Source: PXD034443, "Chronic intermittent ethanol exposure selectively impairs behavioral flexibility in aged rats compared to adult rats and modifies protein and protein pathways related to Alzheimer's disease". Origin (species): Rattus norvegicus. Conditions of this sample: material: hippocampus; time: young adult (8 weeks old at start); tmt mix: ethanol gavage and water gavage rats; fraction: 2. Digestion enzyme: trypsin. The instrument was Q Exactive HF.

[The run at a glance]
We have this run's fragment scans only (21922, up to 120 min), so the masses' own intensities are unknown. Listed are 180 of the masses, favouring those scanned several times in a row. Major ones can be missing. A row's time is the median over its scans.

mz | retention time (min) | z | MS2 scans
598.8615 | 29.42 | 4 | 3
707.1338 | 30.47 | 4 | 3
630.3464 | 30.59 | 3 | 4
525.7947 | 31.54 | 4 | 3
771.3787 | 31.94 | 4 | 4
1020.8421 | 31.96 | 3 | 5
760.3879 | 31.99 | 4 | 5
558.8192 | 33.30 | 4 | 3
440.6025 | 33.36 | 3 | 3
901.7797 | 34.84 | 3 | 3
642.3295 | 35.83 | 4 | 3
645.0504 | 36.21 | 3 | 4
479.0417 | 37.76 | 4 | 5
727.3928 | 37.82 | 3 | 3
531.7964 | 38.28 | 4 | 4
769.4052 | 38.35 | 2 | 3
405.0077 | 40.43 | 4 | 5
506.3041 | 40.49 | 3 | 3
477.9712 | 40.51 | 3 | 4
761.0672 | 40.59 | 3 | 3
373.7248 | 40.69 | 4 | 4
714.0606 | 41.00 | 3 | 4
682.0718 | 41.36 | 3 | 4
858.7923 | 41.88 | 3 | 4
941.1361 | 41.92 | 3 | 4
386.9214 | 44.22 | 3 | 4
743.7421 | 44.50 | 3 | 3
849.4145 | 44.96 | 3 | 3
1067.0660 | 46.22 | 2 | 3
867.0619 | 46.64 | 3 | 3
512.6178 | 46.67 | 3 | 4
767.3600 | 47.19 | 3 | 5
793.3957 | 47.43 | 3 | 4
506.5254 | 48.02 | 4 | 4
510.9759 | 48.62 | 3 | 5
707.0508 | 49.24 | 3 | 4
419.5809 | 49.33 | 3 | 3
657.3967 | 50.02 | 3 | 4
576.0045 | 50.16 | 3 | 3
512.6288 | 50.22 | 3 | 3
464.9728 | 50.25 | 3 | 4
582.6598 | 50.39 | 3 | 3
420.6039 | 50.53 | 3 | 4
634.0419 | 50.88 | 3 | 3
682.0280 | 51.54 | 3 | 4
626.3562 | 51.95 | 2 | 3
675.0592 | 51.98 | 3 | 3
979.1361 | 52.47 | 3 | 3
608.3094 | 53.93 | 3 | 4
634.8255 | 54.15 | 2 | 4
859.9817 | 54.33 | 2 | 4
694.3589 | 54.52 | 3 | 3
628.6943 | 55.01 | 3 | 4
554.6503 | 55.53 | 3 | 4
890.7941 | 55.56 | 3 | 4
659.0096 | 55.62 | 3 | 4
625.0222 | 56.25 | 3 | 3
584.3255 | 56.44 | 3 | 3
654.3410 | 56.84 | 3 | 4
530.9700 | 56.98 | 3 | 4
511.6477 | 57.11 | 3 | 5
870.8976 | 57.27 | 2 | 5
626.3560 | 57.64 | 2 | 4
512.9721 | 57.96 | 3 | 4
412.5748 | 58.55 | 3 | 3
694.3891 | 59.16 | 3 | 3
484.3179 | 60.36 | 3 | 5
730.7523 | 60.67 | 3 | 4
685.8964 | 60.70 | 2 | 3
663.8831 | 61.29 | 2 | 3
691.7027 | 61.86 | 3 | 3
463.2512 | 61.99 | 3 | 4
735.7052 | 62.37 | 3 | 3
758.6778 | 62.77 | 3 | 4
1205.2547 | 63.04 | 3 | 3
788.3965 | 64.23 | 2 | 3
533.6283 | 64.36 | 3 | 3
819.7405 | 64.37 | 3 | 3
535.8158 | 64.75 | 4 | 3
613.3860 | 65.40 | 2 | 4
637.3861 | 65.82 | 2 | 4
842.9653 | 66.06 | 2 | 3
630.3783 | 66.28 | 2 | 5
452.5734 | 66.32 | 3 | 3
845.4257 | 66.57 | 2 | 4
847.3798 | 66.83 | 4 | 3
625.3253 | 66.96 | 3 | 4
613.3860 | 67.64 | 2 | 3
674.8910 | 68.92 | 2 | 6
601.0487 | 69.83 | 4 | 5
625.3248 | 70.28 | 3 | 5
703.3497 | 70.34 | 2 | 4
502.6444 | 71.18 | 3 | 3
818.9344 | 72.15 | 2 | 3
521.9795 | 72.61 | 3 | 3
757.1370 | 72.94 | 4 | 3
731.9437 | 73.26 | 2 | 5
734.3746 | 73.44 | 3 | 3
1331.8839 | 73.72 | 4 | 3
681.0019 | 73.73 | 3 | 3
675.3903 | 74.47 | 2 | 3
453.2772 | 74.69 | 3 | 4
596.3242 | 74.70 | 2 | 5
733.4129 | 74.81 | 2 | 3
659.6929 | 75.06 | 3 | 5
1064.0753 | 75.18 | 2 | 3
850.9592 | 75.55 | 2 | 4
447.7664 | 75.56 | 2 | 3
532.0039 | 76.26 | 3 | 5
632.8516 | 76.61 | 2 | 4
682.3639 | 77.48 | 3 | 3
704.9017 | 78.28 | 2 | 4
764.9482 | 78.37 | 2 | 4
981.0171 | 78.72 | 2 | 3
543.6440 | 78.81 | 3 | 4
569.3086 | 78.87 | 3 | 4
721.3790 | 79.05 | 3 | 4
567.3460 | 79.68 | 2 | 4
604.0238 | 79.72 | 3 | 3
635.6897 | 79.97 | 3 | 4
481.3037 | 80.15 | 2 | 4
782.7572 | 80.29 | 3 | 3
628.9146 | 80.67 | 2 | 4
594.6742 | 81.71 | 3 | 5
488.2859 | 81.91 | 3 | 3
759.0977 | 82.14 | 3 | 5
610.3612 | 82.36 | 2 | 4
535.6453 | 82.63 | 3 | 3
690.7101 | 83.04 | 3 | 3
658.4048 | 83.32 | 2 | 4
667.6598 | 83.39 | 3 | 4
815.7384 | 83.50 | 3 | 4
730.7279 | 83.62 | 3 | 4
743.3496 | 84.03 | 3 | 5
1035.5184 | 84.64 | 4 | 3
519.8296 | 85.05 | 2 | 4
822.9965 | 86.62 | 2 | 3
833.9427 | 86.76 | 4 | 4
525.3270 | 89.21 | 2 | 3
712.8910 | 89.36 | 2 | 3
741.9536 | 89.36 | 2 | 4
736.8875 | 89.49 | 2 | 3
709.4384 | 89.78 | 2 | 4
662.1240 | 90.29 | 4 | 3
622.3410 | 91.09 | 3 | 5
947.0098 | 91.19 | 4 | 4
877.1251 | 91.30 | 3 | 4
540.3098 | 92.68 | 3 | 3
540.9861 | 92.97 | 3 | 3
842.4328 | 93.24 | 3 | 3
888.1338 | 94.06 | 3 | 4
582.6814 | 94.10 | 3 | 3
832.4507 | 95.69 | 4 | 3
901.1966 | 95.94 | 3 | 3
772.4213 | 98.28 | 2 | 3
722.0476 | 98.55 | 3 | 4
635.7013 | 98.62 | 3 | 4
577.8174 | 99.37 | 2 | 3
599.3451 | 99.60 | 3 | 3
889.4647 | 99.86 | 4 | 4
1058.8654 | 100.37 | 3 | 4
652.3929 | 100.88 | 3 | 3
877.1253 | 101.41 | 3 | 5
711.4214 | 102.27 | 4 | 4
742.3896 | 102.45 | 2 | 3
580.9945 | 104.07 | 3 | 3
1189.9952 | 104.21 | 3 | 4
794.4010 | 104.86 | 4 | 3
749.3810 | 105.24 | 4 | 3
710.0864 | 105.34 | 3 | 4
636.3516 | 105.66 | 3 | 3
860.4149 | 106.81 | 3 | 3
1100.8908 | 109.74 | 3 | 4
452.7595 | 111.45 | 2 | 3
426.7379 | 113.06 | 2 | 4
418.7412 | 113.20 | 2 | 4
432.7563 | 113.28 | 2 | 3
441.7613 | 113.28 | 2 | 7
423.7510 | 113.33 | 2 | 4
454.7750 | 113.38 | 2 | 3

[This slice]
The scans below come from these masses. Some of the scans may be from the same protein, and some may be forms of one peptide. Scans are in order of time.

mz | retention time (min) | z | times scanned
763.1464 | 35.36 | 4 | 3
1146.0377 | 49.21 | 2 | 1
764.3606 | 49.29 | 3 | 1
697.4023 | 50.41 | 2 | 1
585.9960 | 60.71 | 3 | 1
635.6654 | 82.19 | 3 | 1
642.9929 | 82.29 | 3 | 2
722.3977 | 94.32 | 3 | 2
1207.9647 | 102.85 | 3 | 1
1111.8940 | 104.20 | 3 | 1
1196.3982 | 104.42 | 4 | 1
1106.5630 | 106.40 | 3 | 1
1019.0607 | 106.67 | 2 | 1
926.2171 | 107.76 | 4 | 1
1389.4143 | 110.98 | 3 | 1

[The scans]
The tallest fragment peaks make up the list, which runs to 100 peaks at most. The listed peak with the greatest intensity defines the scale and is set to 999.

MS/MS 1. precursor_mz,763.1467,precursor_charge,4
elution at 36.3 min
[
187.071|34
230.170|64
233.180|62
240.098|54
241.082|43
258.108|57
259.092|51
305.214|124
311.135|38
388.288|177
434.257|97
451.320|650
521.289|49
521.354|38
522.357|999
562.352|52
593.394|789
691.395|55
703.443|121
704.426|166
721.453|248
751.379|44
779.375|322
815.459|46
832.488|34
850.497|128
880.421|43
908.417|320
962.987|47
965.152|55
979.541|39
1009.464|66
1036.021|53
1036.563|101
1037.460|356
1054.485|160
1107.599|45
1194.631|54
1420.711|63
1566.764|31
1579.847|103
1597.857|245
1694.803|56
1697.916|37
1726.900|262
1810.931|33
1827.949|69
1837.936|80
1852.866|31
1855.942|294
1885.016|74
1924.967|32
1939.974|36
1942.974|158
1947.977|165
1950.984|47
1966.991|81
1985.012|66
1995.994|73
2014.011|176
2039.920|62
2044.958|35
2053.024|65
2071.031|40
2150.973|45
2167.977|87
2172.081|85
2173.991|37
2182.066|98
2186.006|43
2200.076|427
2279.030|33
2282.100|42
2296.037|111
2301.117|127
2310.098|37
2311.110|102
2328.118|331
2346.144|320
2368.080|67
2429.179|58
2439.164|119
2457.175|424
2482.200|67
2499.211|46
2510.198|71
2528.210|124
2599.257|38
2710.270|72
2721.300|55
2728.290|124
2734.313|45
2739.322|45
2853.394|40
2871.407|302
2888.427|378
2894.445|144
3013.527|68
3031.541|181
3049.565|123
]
Peaks accounted for:
| m/z | ion |
|---|---|
| 187.07 | internal GE |
| 240.10 | internal EQ-H2O |
| 241.08 | internal EE-H2O |
| 258.11 | internal EQ |
| 259.09 | internal EE |
| 305.21 | cleaved tag |
| 451.32 | y1 |
| 522.36 | y2 |
| 562.35 | internal EK[TMTpro] |
| 593.39 | y3 |
| 691.40 | internal EEK[TMTpro] |
| 703.44 | y4-H2O |
| 704.43 | y4-NH3 |
| 721.45 | y4 |
| 832.49 | y5-H2O |
| 850.50 | y5 |
| 962.99 | b11-H2O++ |
| 979.54 | y6 |
| 1036.02 | b13++ |
| 1036.56 | y7 |
| 1107.60 | y8 |
| 1194.63 | y9 |
| 1579.85 | b8-H2O |
| 1597.86 | b8 |
| 1726.90 | b9 |
| 1827.95 | a10 |
| 1837.94 | b10-H2O |
| 1855.94 | b10 |
| 1885.02 | y12 |
| 1924.97 | b11-H2O |
| 1942.97 | b11 |
| 1995.99 | b12-H2O |
| 2014.01 | b12 |
| 2053.02 | b13-H2O |
| 2071.03 | b13 |
| 2172.08 | a14 |
| 2182.07 | b14-H2O |
| 2200.08 | b14 |
| 2311.11 | b15-H2O |
| 2429.18 | a16 |
| 2439.16 | b16-H2O |
| 2457.18 | b16 |
| 2510.20 | b17-H2O |
| 2528.21 | b17 |
| 2599.26 | b18 |
| 3049.57 | precursor |
Candidate: ESEEEEK[TMTpro]K[TMTpro]EESAGEEQAAK[TMTpro], probability 90%; alternatively EESEEEK[TMTpro]K[TMTpro]EESAGEEQAAK[TMTpro], probability 10%
The order of two neighbouring residues is in doubt.
Source protein: Neurofilament light polypeptide (Nefl, P19527)

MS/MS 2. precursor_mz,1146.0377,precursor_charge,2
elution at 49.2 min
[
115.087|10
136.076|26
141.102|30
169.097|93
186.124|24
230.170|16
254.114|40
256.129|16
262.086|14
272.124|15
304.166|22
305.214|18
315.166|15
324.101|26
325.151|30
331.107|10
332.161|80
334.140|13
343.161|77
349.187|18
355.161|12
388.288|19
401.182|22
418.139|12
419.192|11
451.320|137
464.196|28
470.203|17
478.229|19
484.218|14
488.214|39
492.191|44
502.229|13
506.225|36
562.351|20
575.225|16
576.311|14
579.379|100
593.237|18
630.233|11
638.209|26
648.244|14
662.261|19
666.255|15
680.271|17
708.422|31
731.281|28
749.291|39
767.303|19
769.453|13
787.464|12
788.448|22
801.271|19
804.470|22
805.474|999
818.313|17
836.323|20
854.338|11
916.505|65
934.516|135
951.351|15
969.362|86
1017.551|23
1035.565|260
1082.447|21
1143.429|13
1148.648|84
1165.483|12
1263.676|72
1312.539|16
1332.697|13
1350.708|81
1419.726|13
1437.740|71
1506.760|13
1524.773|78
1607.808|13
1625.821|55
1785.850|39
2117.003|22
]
Peaks accounted for:
| m/z | ion |
|---|---|
| 136.08 | Y immonium |
| 141.10 | internal PA-CO |
| 169.10 | internal PA |
| 254.11 | b3-H2O |
| 256.13 | internal SPA |
| 262.09 | internal C[Carbamidomethyl]T |
| 272.12 | b3 |
| 305.21 | cleaved tag |
| 315.17 | a4 |
| 324.10 | internal YC[Carbamidomethyl] |
| 325.15 | b4-H2O |
| 332.16 | internal PAY |
| 343.16 | b4 |
| 355.16 | internal PEQ |
| 419.19 | internal SPAY |
| 451.32 | y1 |
| 478.23 | a5 |
| 488.21 | b5-H2O |
| 492.19 | internal PAYC[Carbamidomethyl] |
| 506.23 | b5 |
| 562.35 | y2-NH3 |
| 579.38 | y2 |
| 593.24 | internal PAYC[Carbamidomethyl]T |
| 648.24 | b6-H2O |
| 666.26 | b6 |
| 680.27 | internal PAYC[Carbamidomethyl]TS |
| 708.42 | y3 |
| 749.29 | b7-H2O |
| 767.30 | b7 |
| 787.46 | y4-H2O |
| 788.45 | y4-NH3 |
| 805.47 | y4 |
| 836.32 | b8-H2O |
| 854.34 | b8 |
| 916.51 | y5-H2O |
| 934.52 | y5 |
| 1017.55 | y6-H2O |
| 1035.57 | y6 |
| 1143.43 | b11 |
| 1148.65 | y7 |
| 1263.68 | y8 |
| 1332.70 | y9-H2O |
| 1350.71 | y9 |
| 1419.73 | y10-H2O |
| 1437.74 | y10 |
| 1506.76 | y11-H2O |
| 1524.77 | y11 |
| 1607.81 | y12-H2O |
| 1625.82 | y12 |
| 1785.85 | y13 |
| 2117.00 | y16 |
Candidate: SSPAYC[Carbamidomethyl]TSSSDITEPEQK[TMTpro], probability 99%
Source protein: Ras/Rap GTPase-activating protein SynGAP (Syngap1, Q9QUH6)

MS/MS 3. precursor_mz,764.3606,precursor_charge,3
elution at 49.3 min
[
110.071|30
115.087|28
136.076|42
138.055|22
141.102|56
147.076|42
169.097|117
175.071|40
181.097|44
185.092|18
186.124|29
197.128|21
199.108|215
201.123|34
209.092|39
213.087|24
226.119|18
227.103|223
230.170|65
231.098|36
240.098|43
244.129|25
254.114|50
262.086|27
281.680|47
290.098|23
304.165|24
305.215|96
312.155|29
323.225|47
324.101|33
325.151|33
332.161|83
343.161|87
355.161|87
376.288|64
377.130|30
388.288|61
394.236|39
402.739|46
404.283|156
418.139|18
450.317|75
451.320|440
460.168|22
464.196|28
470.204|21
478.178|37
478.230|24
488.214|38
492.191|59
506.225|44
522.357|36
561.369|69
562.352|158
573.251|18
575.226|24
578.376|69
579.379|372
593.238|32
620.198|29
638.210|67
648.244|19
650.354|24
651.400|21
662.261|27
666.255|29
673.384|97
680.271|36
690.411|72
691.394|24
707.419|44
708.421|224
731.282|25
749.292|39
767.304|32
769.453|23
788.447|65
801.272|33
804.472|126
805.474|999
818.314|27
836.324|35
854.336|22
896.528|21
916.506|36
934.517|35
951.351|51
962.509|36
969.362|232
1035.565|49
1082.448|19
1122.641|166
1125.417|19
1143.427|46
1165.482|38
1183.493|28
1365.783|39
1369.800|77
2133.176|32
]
The same neutral mass as scan 2, in a different charge state and at about the same time. Shared peaks include that scan's b8, b11, y1, y2, y3, y4, y5 and y6.
Peaks accounted for:
| m/z | ion |
|---|---|
| 136.08 | Y immonium |
| 141.10 | internal PA-CO |
| 147.08 | a2 |
| 169.10 | internal PA |
| 175.07 | b2 |
| 185.09 | internal SP |
| 199.11 | internal EP-CO |
| 209.09 | internal EP-H2O |
| 213.09 | internal TE-H2O |
| 227.10 | internal EP |
| 231.10 | internal TE |
| 244.13 | a3 |
| 254.11 | b3-H2O |
| 262.09 | internal C[Carbamidomethyl]T |
| 281.68 | y2-NH3++ |
| 290.10 | internal SSD |
| 305.22 | cleaved tag |
| 324.10 | internal YC[Carbamidomethyl] |
| 325.15 | b4-H2O |
| 332.16 | internal PAY |
| 343.16 | b4 |
| 355.16 | internal PEQ |
| 377.13 | internal SSSD |
| 394.24 | y4-H2O++ |
| 451.32 | y1 |
| 478.23 | a5 |
| 488.21 | b5-H2O |
| 492.19 | internal PAYC[Carbamidomethyl] |
| 506.23 | b5 |
| 561.37 | y2-H2O |
| 562.35 | y2-NH3 |
| 579.38 | y2 |
| 593.24 | internal PAYC[Carbamidomethyl]T |
| 648.24 | b6-H2O |
| 666.26 | b6 |
| 680.27 | internal PAYC[Carbamidomethyl]TS |
| 690.41 | y3-H2O |
| 691.39 | y3-NH3 |
| 708.42 | y3 |
| 749.29 | b7-H2O |
| 767.30 | b7 |
| 788.45 | y4-NH3 |
| 805.47 | y4 |
| 836.32 | b8-H2O |
| 854.34 | b8 |
| 916.51 | y5-H2O |
| 934.52 | y5 |
| 1035.57 | y6 |
| 1125.42 | b11-H2O |
| 1143.43 | b11 |
Candidate: SSPAYC[Carbamidomethyl]TSSSDITEPEQK[TMTpro], probability 99%
Source protein: Ras/Rap GTPase-activating protein SynGAP (Syngap1, Q9QUH6)

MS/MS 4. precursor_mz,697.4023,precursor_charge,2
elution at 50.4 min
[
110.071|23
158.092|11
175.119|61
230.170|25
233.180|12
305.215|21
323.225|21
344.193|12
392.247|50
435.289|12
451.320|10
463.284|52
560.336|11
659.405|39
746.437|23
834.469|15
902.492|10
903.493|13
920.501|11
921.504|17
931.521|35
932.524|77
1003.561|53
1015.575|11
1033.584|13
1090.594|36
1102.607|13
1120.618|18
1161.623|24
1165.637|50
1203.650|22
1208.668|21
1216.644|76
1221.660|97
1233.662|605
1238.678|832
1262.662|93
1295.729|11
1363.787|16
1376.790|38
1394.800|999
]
Peaks accounted for:
| m/z | ion |
|---|---|
| 158.09 | y1-NH3 |
| 175.12 | y1 |
| 305.22 | cleaved tag |
| 344.19 | y3-NH3 |
| 392.25 | b1 |
| 435.29 | a2 |
| 463.28 | b2 |
| 560.34 | b3 |
| 659.41 | b4 |
| 746.44 | b5 |
| 834.47 | y8 |
| 902.49 | b7-H2O |
| 920.50 | b7 |
| 931.52 | y9 |
| 1015.58 | b8-H2O |
| 1033.58 | b8 |
| 1102.61 | b9-H2O |
| 1120.62 | b9 |
Candidate: [TMTpro]-SAPVSSSLSVR, probability 90%
Source protein: Neurofilament light polypeptide (Nefl, P19527)

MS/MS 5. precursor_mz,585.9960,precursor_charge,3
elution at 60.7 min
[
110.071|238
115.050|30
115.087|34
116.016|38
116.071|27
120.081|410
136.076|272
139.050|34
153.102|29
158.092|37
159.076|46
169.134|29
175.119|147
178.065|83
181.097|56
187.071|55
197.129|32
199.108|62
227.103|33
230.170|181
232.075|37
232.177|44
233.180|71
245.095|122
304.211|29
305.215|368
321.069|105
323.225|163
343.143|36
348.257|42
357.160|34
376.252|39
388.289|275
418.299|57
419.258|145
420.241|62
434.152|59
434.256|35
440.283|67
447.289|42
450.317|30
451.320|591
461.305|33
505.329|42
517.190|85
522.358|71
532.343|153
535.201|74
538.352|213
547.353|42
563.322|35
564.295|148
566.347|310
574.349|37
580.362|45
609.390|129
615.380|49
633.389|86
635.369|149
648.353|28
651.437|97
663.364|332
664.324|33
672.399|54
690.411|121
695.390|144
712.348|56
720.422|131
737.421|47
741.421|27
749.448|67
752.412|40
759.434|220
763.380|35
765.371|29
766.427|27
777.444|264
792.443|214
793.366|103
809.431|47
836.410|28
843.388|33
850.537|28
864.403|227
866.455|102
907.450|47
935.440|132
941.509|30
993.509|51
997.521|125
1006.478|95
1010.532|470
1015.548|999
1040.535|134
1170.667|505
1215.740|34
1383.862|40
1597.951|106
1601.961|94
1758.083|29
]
Peaks accounted for:
| m/z | ion |
|---|---|
| 305.22 | cleaved tag |
| 419.26 | b1 |
| 451.32 | y1 |
| 532.34 | b2 |
| 566.35 | y2 |
| 615.38 | b3-H2O |
| 633.39 | b3 |
| 672.40 | b4-H2O |
| 690.41 | b4 |
| 695.39 | y3 |
| 749.45 | a5 |
| 752.41 | y4 |
| 759.43 | b5-H2O |
| 777.44 | b5 |
| 809.43 | y5 |
| 866.46 | y6 |
Candidate: [TMTpro]-NLTGSLGGGEDK[TMTpro], probability 99%
Source protein: Complexin 3 (Cplx3, D4ABY0)

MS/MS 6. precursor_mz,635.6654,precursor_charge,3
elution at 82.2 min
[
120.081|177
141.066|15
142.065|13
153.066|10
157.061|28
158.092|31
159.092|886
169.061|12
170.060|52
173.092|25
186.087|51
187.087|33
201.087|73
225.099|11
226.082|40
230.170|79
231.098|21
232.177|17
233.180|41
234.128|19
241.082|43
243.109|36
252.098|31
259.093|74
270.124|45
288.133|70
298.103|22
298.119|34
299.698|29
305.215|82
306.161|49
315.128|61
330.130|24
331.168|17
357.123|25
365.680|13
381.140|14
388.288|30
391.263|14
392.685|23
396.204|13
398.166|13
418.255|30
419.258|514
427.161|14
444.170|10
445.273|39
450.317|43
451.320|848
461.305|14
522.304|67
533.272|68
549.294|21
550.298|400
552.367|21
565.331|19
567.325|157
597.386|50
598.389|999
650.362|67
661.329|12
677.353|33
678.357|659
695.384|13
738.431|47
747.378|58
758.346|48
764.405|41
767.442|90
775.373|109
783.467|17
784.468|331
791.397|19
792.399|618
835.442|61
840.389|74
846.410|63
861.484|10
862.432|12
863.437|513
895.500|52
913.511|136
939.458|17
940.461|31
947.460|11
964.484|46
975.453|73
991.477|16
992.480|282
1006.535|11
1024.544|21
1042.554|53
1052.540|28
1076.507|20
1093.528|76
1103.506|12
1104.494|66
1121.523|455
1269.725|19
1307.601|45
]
Peaks accounted for:
| m/z | ion |
|---|---|
| 120.08 | F immonium |
| 158.09 | internal NA-CO |
| 159.09 | W immonium |
| 173.09 | internal AE-CO |
| 186.09 | internal NA |
| 201.09 | internal AE |
| 231.10 | internal EE-CO |
| 241.08 | internal EE-H2O |
| 243.11 | internal QN |
| 259.09 | internal EE |
| 299.70 | y2++ |
| 305.22 | cleaved tag |
| 315.13 | internal NAE |
| 330.13 | internal AEE |
| 391.26 | a1 |
| 419.26 | b1 |
| 444.17 | internal NAEE |
| 451.32 | y1 |
| 522.30 | a2 |
| 533.27 | b2-NH3 |
| 550.30 | b2 |
| 598.39 | y2 |
| 650.36 | a3 |
| 661.33 | b3-NH3 |
| 678.36 | b3 |
| 764.41 | a4 |
| 767.44 | y3-NH3 |
| 775.37 | b4-NH3 |
| 784.47 | y3 |
| 792.40 | b4 |
| 835.44 | a5 |
| 846.41 | b5-NH3 |
| 863.44 | b5 |
| 895.50 | y4-H2O |
| 913.51 | y4 |
| 964.48 | a6 |
| 975.45 | b6-NH3 |
| 992.48 | b6 |
| 1024.54 | y5-H2O |
| 1042.55 | y5 |
| 1093.53 | a7 |
| 1103.51 | b7-H2O |
| 1104.49 | b7-NH3 |
| 1121.52 | b7 |
| 1307.60 | b8 |
Candidate: [TMTpro]-NMQNAEEWFK[TMTpro], probability 99%
Source protein: Neurofilament light polypeptide (Nefl, P19527)

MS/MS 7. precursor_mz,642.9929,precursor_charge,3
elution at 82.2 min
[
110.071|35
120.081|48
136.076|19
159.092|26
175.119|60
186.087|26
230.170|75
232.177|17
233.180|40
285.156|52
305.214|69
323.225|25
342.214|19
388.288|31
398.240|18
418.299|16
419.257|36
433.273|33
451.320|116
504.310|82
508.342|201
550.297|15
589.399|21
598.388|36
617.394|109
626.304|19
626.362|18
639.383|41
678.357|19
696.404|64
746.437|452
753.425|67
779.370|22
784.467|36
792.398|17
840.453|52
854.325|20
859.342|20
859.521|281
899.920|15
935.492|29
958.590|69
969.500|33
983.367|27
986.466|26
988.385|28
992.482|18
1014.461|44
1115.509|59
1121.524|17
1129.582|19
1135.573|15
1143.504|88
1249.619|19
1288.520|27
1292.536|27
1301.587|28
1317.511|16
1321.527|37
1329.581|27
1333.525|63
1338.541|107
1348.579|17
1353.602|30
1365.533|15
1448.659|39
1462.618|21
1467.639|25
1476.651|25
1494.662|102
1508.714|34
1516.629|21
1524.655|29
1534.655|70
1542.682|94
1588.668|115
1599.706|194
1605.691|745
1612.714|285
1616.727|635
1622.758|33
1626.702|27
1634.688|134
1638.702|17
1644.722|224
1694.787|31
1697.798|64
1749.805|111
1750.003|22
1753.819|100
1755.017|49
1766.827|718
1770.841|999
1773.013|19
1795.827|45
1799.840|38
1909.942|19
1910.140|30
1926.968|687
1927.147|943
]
Peaks accounted for:
| m/z | ion |
|---|---|
| 120.08 | F immonium |
| 159.09 | W immonium |
| 305.21 | cleaved tag |
| 419.26 | b1 |
| 451.32 | y1 |
| 550.30 | b2 |
| 598.39 | y2 |
| 678.36 | b3 |
| 784.47 | y3 |
| 792.40 | b4 |
| 986.47 | a6 |
| 1014.46 | b6 |
| 1115.51 | a7 |
| 1135.57 | y6 |
| 1143.50 | b7 |
| 1249.62 | y7 |
| 1301.59 | a8 |
| 1329.58 | b8 |
| 1448.66 | a9 |
| 1476.65 | b9 |
| 1508.71 | y9 |
| 1926.97 | precursor |
Candidate: [TMTpro]-NMQNAEEWFK[TMTpro] plus a sodium ion in place of a proton (+21.982 Da), site not determined, probability 40%; alternatively something unlisted, probability 60%
Source protein: Neurofilament light polypeptide (Nefl, P19527), if the peptide is right

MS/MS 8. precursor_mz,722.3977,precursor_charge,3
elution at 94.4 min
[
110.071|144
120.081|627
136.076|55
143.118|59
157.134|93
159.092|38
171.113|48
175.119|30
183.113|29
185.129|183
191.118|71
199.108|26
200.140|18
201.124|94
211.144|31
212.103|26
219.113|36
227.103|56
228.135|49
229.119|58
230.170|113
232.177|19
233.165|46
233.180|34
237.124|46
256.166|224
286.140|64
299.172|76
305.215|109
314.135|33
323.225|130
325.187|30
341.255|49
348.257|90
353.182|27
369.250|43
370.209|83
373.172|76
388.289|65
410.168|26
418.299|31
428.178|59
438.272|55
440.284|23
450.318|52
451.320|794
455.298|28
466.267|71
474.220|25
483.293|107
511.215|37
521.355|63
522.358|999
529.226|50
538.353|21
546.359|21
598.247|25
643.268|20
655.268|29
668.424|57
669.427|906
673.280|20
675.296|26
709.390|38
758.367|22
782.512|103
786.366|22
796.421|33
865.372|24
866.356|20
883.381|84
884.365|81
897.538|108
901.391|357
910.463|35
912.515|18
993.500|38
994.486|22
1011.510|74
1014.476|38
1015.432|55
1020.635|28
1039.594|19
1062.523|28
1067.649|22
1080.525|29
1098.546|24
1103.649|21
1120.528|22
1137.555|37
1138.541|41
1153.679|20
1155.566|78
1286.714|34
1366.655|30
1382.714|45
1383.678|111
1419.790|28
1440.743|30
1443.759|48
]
Peaks accounted for:
| m/z | ion |
|---|---|
| 120.08 | F immonium |
| 143.12 | internal GL-CO |
| 157.13 | a2 |
| 171.11 | internal GL |
| 185.13 | b2 |
| 191.12 | internal FA-CO |
| 199.11 | internal PE-CO |
| 200.14 | internal LN-CO |
| 201.12 | internal LD-CO |
| 212.10 | internal NP |
| 219.11 | internal FA |
| 227.10 | internal PE |
| 228.14 | internal LN |
| 229.12 | internal LD |
| 256.17 | b3 |
| 286.14 | internal GLD |
| 299.17 | internal ALN |
| 305.22 | cleaved tag |
| 314.14 | internal PES |
| 325.19 | internal LNP |
| 341.26 | a4 |
| 369.25 | b4 |
| 370.21 | internal AALN |
| 373.17 | internal SGLD |
| 428.18 | internal NPES |
| 451.32 | y1 |
| 455.30 | a5 |
| 466.27 | b5-NH3 |
| 483.29 | b5 |
| 522.36 | y2 |
| 529.23 | internal PESNT |
| 669.43 | y3 |
| 709.39 | b7 |
| 782.51 | y4 |
| 796.42 | b8 |
| 897.54 | y5 |
| 910.46 | b9 |
| 993.50 | b10-H2O |
| 994.49 | b10-NH3 |
| 1011.51 | b10 |
| 1067.65 | y7 |
| 1080.53 | b11-H2O |
| 1098.55 | b11 |
| 1137.56 | b12-H2O |
| 1138.54 | b12-NH3 |
| 1155.57 | b12 |
| 1366.66 | b14-NH3 |
| 1383.68 | b14 |
Candidate: LAALNPESNTSGLDIFAK[TMTpro], probability 99%
Source protein: Chloride intracellular channel protein 1 (Clic1, Q6MG61)

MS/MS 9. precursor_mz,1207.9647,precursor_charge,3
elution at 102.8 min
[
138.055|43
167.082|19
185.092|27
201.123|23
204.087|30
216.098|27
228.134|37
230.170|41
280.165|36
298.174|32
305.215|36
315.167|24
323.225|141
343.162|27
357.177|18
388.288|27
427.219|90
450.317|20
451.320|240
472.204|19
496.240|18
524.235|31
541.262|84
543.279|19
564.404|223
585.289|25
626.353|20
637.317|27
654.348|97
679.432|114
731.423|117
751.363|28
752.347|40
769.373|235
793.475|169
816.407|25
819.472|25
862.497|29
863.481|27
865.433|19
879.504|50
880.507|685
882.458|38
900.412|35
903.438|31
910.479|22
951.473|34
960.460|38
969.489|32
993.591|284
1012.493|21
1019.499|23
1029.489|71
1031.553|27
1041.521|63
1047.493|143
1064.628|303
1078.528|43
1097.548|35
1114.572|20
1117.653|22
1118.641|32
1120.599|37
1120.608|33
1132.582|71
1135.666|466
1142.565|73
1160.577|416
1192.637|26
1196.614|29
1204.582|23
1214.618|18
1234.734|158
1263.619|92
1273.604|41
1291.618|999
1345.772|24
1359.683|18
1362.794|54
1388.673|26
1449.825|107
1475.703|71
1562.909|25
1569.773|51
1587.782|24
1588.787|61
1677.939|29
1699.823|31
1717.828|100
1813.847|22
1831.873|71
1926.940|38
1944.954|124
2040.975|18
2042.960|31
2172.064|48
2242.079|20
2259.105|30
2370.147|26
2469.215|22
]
Peaks accounted for:
| m/z | ion |
|---|---|
| 167.08 | internal PS-H2O |
| 185.09 | internal PS |
| 201.12 | internal SL |
| 216.10 | internal SQ |
| 228.13 | internal NL |
| 280.17 | internal PSL-H2O |
| 298.17 | internal PSL |
| 305.22 | cleaved tag |
| 315.17 | internal SQV |
| 343.16 | internal NLD |
| 357.18 | internal LEN |
| 427.22 | internal PSLE |
| 451.32 | y1 |
| 472.20 | internal ENLD |
| 541.26 | internal PSLEN |
| 564.40 | y2 |
| 654.35 | internal PSLENL |
| 679.43 | y3 |
| 793.48 | y4 |
| 816.41 | b5 |
| 862.50 | y5-H2O |
| 863.48 | y5-NH3 |
| 880.51 | y5 |
| 903.44 | b6 |
| 960.46 | b7 |
| 993.59 | y6 |
| 1019.50 | a8 |
| 1029.49 | b8-H2O |
| 1047.49 | b8 |
| 1064.63 | y7 |
| 1117.65 | y8-H2O |
| 1118.64 | y8-NH3 |
| 1132.58 | a9 |
| 1135.67 | y8 |
| 1142.57 | b9-H2O |
| 1160.58 | b9 |
| 1234.73 | y9 |
| 1263.62 | a10 |
| 1273.60 | b10-H2O |
| 1291.62 | b10 |
| 1345.77 | y10-NH3 |
| 1362.79 | y10 |
| 1388.67 | b11 |
| 1449.83 | y11 |
| 1475.70 | b12 |
| 1562.91 | y12 |
| 1588.79 | b13 |
| 1677.94 | y13 |
| 1699.82 | b14-H2O |
| 1717.83 | b14 |
| 1813.85 | b15-H2O |
| 1831.87 | b15 |
| 1926.94 | b16-H2O |
| 1944.95 | b16 |
| 2042.96 | b17-NH3 |
| 2242.08 | b19-H2O |
| 2370.15 | b20-H2O |
| 2469.22 | b21-H2O |
Candidate: [TMTpro]-SYSSSSGSLMPSLENLDLSQVAAISNDLK[TMTpro], probability 99%
Source protein: Neurofilament light polypeptide (Nefl, P19527)

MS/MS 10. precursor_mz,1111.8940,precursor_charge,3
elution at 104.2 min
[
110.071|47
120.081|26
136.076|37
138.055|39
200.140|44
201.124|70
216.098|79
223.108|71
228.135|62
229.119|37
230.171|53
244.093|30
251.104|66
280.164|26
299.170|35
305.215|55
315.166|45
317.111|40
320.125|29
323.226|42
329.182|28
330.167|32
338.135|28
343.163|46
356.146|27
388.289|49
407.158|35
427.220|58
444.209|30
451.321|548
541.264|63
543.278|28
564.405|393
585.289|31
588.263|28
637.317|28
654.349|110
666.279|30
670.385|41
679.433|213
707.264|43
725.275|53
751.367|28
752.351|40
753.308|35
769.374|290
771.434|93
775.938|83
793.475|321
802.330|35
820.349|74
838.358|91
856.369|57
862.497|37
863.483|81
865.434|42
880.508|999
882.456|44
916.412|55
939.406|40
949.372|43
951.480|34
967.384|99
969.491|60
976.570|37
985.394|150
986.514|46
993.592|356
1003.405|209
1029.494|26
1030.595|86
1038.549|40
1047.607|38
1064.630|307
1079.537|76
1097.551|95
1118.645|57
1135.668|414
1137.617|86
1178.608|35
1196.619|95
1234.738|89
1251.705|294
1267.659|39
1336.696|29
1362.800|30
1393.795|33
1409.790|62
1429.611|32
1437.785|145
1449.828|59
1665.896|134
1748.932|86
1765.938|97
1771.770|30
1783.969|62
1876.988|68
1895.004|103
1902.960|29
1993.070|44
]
Compared with scan 9, the neutral mass is about 288.21 Da lighter. The peaks in common include that scan's y4, y5, y6, y7, y8, y9, y10 and y11. Shifted by that mass: that scan's b10 to 1003.41, b14 to 1429.61.
Peaks accounted for:
| m/z | ion |
|---|---|
| 136.08 | Y immonium |
| 200.14 | internal NL-CO |
| 201.12 | internal SL |
| 216.10 | internal SQ |
| 223.11 | a2 |
| 228.14 | internal NL |
| 229.12 | internal LD |
| 244.09 | internal EN |
| 251.10 | b2 |
| 299.17 | internal QVA |
| 305.22 | cleaved tag |
| 315.17 | internal SQV |
| 317.11 | internal SND |
| 320.13 | b3-H2O |
| 329.18 | internal LSQ |
| 330.17 | internal SLE |
| 338.14 | b3 |
| 343.16 | internal NLD |
| 407.16 | b4-H2O |
| 427.22 | internal PSLE |
| 444.21 | internal SLEN |
| 451.32 | y1 |
| 541.26 | internal PSLEN |
| 564.41 | y2 |
| 654.35 | internal PSLENL |
| 679.43 | y3 |
| 725.28 | b8-H2O |
| 793.48 | y4 |
| 838.36 | b9-H2O |
| 856.37 | b9 |
| 862.50 | y5-H2O |
| 863.48 | y5-NH3 |
| 880.51 | y5 |
| 939.41 | b10-CH4SO |
| 976.57 | y6-NH3 |
| 985.39 | b10-H2O |
| 993.59 | y6 |
| 1003.41 | b10 |
| 1047.61 | y7-NH3 |
| 1064.63 | y7 |
| 1118.65 | y8-NH3 |
| 1135.67 | y8 |
| 1234.74 | y9 |
| 1362.80 | y10 |
| 1429.61 | b14 |
| 1449.83 | y11 |
| 1771.77 | b17 |
Candidate: SYSSSSGSLM[Oxidation]PSLENLDLSQVAAISNDLK[TMTpro], probability 99%
Source protein: Neurofilament light polypeptide (Nefl, P19527)

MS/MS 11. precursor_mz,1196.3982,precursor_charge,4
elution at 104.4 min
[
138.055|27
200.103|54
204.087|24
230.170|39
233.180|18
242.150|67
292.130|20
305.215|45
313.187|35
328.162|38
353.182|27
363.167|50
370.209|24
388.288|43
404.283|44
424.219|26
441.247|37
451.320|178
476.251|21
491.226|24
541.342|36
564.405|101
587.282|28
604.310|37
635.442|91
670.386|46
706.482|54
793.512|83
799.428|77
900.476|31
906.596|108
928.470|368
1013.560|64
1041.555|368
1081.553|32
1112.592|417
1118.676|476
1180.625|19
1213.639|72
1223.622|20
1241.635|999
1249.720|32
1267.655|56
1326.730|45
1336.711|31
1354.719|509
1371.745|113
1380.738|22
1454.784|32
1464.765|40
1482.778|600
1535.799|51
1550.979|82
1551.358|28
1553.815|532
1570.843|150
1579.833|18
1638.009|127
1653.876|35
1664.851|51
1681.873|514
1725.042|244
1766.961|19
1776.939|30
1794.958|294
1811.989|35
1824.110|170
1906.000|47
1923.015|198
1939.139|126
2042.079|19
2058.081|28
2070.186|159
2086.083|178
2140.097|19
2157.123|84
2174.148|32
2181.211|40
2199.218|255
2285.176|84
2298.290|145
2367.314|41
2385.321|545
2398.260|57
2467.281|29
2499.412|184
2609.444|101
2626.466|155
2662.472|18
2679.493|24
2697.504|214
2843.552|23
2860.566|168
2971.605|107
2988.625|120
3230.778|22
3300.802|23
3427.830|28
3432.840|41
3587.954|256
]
Peaks accounted for:
| m/z | ion |
|---|---|
| 200.10 | internal QA |
| 242.15 | internal LQ |
| 292.13 | internal QY |
| 305.22 | cleaved tag |
| 313.19 | internal LQA |
| 328.16 | internal QAQ |
| 363.17 | internal QYA |
| 370.21 | internal QIQ |
| 404.28 | b1 |
| 441.25 | internal LQAQ |
| 451.32 | y1 |
| 476.25 | internal IQYA |
| 491.23 | internal QYAQ |
| 541.34 | b2 |
| 564.41 | y2 |
| 635.44 | y3 |
| 670.39 | b3 |
| 706.48 | y4 |
| 793.51 | y5 |
| 799.43 | b4 |
| 900.48 | a5 |
| 906.60 | y6 |
| 928.47 | b5 |
| 1013.56 | a6 |
| 1041.56 | b6 |
| 1112.59 | b7 |
| 1118.68 | y8 |
| 1213.64 | a8 |
| 1223.62 | b8-H2O |
| 1241.64 | b8 |
| 1326.73 | a9 |
| 1336.71 | b9-H2O |
| 1354.72 | b9 |
| 1371.75 | y32+++ |
| 1454.78 | a10 |
| 1464.77 | b10-H2O |
| 1482.78 | b10 |
| 1535.80 | b11-H2O |
| 1550.98 | y9 |
| 1551.36 | y23++ |
| 1553.82 | b11 |
| 1638.01 | y10 |
| 1653.88 | a12 |
| 1664.85 | b12-NH3 |
| 1681.87 | b12 |
| 1725.04 | y11 |
| 1766.96 | a13 |
| 1776.94 | b13-H2O |
| 1794.96 | b13 |
| 1824.11 | y12 |
| 1906.00 | b14-NH3 |
| 1923.02 | b14 |
| 1939.14 | y13 |
| 2058.08 | a15 |
| 2070.19 | y14 |
| 2086.08 | b15 |
| 2140.10 | b16-NH3 |
| 2157.12 | b16 |
| 2181.21 | y15-H2O |
| 2199.22 | y15 |
| 2285.18 | b17 |
| 2298.29 | y16 |
| 2367.31 | y17-H2O |
| 2385.32 | y17 |
| 2398.26 | b18 |
| 2467.28 | b19-H2O |
| 2609.44 | y19-NH3 |
| 2626.47 | y19 |
| 2679.49 | y20-H2O |
| 2697.50 | y20 |
| 2843.55 | y21-NH3 |
| 2860.57 | y21 |
| 2971.61 | y22-NH3 |
| 2988.63 | y22 |
| 3300.80 | y25 |
Candidate: [TMTpro]-VHEEEIAELQAQIQYAQISVEMDVSSK[TMTpro]PDLSAALK[TMTpro], probability 99%
Source protein: Neurofilament light polypeptide (Nefl, P19527)

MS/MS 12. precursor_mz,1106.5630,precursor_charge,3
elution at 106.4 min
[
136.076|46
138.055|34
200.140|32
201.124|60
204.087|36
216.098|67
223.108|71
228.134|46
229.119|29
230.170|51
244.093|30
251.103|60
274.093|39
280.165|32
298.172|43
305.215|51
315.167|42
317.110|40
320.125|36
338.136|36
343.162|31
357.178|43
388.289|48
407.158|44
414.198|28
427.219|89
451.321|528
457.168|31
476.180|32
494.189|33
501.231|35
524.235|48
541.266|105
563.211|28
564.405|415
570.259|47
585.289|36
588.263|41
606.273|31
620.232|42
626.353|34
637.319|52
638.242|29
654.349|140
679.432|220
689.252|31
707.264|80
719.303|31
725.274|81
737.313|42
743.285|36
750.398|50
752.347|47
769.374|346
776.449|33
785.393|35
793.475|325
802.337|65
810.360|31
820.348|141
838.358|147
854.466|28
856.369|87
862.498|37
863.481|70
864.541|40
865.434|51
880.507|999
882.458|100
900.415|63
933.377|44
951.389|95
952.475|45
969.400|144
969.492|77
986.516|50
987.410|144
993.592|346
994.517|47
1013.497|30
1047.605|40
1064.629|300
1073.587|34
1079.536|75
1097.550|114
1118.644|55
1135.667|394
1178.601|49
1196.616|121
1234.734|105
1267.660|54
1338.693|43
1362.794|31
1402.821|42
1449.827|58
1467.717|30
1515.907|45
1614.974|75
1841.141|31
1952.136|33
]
Compared with scan 9, this peptide measures about 304.21 Da lighter. Recurring here: scan 9's y4, y5, y6, y7, y8, y9, y10 and y11. Shifted by that mass: scan 9's b8 to 743.29, b9 to 856.37, b10 to 987.41.
Peaks accounted for:
| m/z | ion |
|---|---|
| 136.08 | Y immonium |
| 200.14 | internal NL-CO |
| 201.12 | internal SL |
| 216.10 | internal SQ |
| 223.11 | a2 |
| 228.13 | internal NL |
| 229.12 | internal LD |
| 244.09 | internal EN |
| 251.10 | b2 |
| 305.22 | cleaved tag |
| 315.17 | internal SQV |
| 317.11 | internal SND |
| 320.13 | b3-H2O |
| 338.14 | b3 |
| 343.16 | internal NLD |
| 357.18 | internal LEN |
| 407.16 | b4-H2O |
| 427.22 | internal PSLE |
| 451.32 | y1 |
| 494.19 | b5-H2O |
| 541.27 | internal PSLEN |
| 564.41 | y2 |
| 638.24 | b7-H2O |
| 654.35 | internal PSLENL |
| 679.43 | y3 |
| 725.27 | b8-H2O |
| 743.29 | b8 |
| 776.45 | y4-NH3 |
| 793.48 | y4 |
| 838.36 | b9-H2O |
| 856.37 | b9 |
| 862.50 | y5-H2O |
| 863.48 | y5-NH3 |
| 880.51 | y5 |
| 969.40 | b10-H2O |
| 987.41 | b10 |
| 993.59 | y6 |
| 1047.61 | y7-NH3 |
| 1064.63 | y7 |
| 1118.64 | y8-NH3 |
| 1135.67 | y8 |
| 1234.73 | y9 |
| 1362.79 | y10 |
| 1449.83 | y11 |
Candidate: SYSSSSGSLMPSLENLDLSQVAAISNDLK[TMTpro], probability 99%
Source protein: Neurofilament light polypeptide (Nefl, P19527)

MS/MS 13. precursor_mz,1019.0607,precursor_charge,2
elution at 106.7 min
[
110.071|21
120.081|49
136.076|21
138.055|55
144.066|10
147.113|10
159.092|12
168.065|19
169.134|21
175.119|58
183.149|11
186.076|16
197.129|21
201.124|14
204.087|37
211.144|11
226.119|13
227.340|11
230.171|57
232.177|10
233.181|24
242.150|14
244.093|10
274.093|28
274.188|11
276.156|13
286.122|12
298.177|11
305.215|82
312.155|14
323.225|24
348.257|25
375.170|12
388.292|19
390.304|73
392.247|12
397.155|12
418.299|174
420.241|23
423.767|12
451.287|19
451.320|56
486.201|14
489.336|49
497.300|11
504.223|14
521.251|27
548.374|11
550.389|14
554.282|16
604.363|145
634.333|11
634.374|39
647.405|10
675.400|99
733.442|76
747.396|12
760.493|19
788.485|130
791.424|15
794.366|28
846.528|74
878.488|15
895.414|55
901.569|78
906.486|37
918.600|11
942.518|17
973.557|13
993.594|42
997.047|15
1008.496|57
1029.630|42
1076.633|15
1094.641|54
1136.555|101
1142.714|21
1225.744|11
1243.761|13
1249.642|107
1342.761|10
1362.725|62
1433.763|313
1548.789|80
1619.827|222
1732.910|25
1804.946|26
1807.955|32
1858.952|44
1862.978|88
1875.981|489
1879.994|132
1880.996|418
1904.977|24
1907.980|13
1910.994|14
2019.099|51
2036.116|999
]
Peaks accounted for:
| m/z | ion |
|---|---|
| 175.12 | y1 |
| 274.19 | y2 |
| 305.22 | cleaved tag |
| 375.17 | internal LTC[Carbamidomethyl] |
| 390.30 | a1 |
| 418.30 | b1 |
| 489.34 | b2 |
| 504.22 | y4-NH3 |
| 521.25 | y4 |
| 604.36 | b3 |
| 634.33 | y5 |
| 647.41 | a4 |
| 675.40 | b4 |
| 760.49 | a5 |
| 788.49 | b5 |
| 794.37 | y6 |
| 895.41 | y7 |
| 901.57 | b6 |
| 1008.50 | y8 |
| 1029.63 | b7 |
| 1136.56 | y9 |
| 1142.71 | b8 |
| 1225.74 | b9-H2O |
| 1243.76 | b9 |
| 1249.64 | y10 |
| 1362.73 | y11 |
| 1433.76 | y12 |
| 1548.79 | y13 |
| 1619.83 | y14 |
Candidate: [TMTpro]-IADALLQLTC[Carbamidomethyl]ISC[Carbamidomethyl]VR, probability 99%
Source protein: Inverted formin 2 (Inf2, A0ABK0LVR6)

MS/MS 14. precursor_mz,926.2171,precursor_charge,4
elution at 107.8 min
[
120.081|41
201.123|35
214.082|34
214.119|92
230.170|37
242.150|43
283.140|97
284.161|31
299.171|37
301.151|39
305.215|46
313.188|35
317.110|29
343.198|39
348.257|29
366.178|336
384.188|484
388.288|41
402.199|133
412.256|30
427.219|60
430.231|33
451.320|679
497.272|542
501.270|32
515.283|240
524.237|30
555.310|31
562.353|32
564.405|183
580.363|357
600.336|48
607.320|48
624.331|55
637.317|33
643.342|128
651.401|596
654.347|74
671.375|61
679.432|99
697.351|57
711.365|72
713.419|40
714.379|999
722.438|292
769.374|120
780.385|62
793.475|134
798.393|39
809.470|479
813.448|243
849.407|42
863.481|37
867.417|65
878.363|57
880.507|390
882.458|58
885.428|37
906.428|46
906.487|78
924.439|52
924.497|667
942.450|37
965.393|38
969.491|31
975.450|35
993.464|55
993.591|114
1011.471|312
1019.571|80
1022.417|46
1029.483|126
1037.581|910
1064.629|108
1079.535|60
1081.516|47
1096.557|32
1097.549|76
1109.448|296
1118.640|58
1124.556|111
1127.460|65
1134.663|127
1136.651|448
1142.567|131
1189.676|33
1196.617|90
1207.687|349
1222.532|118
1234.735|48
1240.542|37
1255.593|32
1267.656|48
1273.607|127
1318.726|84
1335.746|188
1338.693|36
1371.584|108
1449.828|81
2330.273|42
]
Compared with scan 9, the neutral mass is about 79.97 Da heavier. Recurring here: scan 9's y2, y3, y4, y5, y6, y7, y9 and y11. Moved by the same mass: that scan's b8 to 1127.46, b9 to 1240.54, b10 to 1371.58.
Peaks accounted for:
| m/z | ion |
|---|---|
| 242.15 | internal VAA |
| 299.17 | internal QVA |
| 305.22 | cleaved tag |
| 317.11 | internal SND |
| 343.20 | internal AAIS |
| 427.22 | internal PSLE |
| 451.32 | y1 |
| 555.31 | b2 |
| 564.41 | y2 |
| 624.33 | b3-H3PO4 |
| 654.35 | internal PSLENL |
| 679.43 | y3 |
| 711.37 | b4-H3PO4 |
| 793.48 | y4 |
| 798.39 | b5-H3PO4 |
| 863.48 | y5-NH3 |
| 878.36 | b5-H2O |
| 880.51 | y5 |
| 885.43 | b6-H3PO4 |
| 942.45 | b7-H3PO4 |
| 965.39 | b6-H2O |
| 993.59 | y6 |
| 1022.42 | b7-H2O |
| 1029.48 | b8-H3PO4 |
| 1064.63 | y7 |
| 1109.45 | b8-H2O |
| 1118.64 | y8-NH3 |
| 1127.46 | b8 |
| 1142.57 | b9-H3PO4 |
| 1222.53 | b9-H2O |
| 1234.74 | y9 |
| 1240.54 | b9 |
| 1273.61 | b10-H3PO4 |
| 1371.58 | b10 |
| 1449.83 | y11 |
Candidate: [TMTpro]-SYS[Phospho]SSSGSLMPSLENLDLSQVAAISNDLK[TMTpro], probability 70%; alternatively [TMTpro]-SYSS[Phospho]SSGSLMPSLENLDLSQVAAISNDLK[TMTpro], probability 20%; alternatively [TMTpro]-SYSSS[Phospho]SGSLMPSLENLDLSQVAAISNDLK[TMTpro], probability 5%
Same sequence; the site is what is uncertain.
Source protein: Neurofilament light polypeptide (Nefl, P19527)

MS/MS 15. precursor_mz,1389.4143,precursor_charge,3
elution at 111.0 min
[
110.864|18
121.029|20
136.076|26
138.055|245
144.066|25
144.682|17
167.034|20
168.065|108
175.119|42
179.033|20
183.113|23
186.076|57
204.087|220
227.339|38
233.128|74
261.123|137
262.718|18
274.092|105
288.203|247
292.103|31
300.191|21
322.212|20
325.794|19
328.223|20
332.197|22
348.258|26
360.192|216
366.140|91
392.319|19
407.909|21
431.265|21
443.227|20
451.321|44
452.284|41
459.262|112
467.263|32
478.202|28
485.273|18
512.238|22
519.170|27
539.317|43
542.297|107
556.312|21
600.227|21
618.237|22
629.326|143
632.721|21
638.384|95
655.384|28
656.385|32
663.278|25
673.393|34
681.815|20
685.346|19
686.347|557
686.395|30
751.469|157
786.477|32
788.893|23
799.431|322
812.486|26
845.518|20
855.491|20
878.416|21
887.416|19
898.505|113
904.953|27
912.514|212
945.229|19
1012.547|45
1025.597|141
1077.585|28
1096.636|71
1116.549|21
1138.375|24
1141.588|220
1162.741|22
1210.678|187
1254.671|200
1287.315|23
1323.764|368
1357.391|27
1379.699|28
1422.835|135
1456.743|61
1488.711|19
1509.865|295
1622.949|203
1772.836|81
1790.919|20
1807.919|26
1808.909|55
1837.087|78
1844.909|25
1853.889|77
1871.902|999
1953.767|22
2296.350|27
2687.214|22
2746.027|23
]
Peaks accounted for:
| m/z | ion |
|---|---|
| 136.08 | Y immonium |
| 175.12 | y1 |
| 233.13 | internal PY-CO |
| 261.12 | internal PY |
| 288.20 | y2 |
| 300.19 | internal SVI |
| 328.22 | internal TLL |
| 360.19 | internal VPY |
| 452.28 | b1 |
| 459.26 | internal VPYV |
| 539.32 | b2 |
| 629.33 | y5 |
| 638.38 | b3 |
| 673.39 | internal PYVVTL |
| 686.35 | y6 |
| 751.47 | b4 |
| 799.43 | y7 |
| 898.51 | b5 |
| 912.51 | y8 |
| 1012.55 | b6 |
| 1025.60 | y9 |
| 1077.59 | b7-CH4SO |
| 1096.64 | y10 |
| 1141.59 | b7 |
| 1210.68 | y11 |
| 1254.67 | b8 |
| 1323.76 | y12 |
| 1422.84 | y13 |
| 1456.74 | b10 |
| 1509.87 | y14 |
| 1622.95 | y15 |
| 1772.84 | b13 |
| 1837.09 | y17 |
| 1853.89 | b14-H2O |
| 1871.90 | b14 |
Candidate: [TMTpro]-FSVIM[Oxidation]NELSDSDNVPYVVTLLSVINALILGPEDLR, probability 99%
Source protein: Inverted formin 2 (Inf2, A0ABK0LVR6)

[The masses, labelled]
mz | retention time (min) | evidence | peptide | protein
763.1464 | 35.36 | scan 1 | ESEEEEK[TMTpro]K[TMTpro]EESAGEEQAAK[TMTpro] | Nefl
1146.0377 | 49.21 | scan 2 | SSPAYC[Carbamidomethyl]TSSSDITEPEQK[TMTpro] | Syngap1
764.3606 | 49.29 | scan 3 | SSPAYC[Carbamidomethyl]TSSSDITEPEQK[TMTpro] | Syngap1
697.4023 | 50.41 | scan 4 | [TMTpro]-SAPVSSSLSVR | Nefl
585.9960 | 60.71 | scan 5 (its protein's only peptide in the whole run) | [TMTpro]-NLTGSLGGGEDK[TMTpro] | Cplx3 (rests on one peptide)
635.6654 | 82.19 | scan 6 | [TMTpro]-NMQNAEEWFK[TMTpro] | Nefl
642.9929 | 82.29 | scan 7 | [TMTpro]-NMQNAEEWFK[TMTpro] and a sodium ion in place of a proton (+21.982 Da), position not fixed by the fragments (only a guess) | Nefl, if the peptide is right
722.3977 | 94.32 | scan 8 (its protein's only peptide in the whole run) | LAALNPESNTSGLDIFAK[TMTpro] | Clic1 (rests on one peptide)
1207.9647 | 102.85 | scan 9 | [TMTpro]-SYSSSSGSLMPSLENLDLSQVAAISNDLK[TMTpro] | Nefl
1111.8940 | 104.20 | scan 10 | SYSSSSGSLM[Oxidation]PSLENLDLSQVAAISNDLK[TMTpro] | Nefl
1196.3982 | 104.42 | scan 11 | [TMTpro]-VHEEEIAELQAQIQYAQISVEMDVSSK[TMTpro]PDLSAALK[TMTpro] | Nefl
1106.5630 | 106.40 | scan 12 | SYSSSSGSLMPSLENLDLSQVAAISNDLK[TMTpro] | Nefl
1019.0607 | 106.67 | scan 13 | [TMTpro]-IADALLQLTC[Carbamidomethyl]ISC[Carbamidomethyl]VR | Inf2
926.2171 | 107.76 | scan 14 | [TMTpro]-SYS[Phospho]SSSGSLMPSLENLDLSQVAAISNDLK[TMTpro] (site uncertain) | Nefl
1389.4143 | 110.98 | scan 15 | [TMTpro]-FSVIM[Oxidation]NELSDSDNVPYVVTLLSVINALILGPEDLR | Inf2

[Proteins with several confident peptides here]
- Scans 1, 4, 6, 9, 10, 11, 12 and 14: 5 peptides of Neurofilament light polypeptide (Nefl, P19527). These scans cover residues 44-54, 56-84, 226-260, 273-282 and 521-539 of its 542 residues. Scan 7 may belong here too.
- Scans 13 and 15: 2 peptides of Inverted formin 2 (Inf2, A0ABK0LVR6). These scans cover residues 117-131 and 203-237 of its 1286 residues.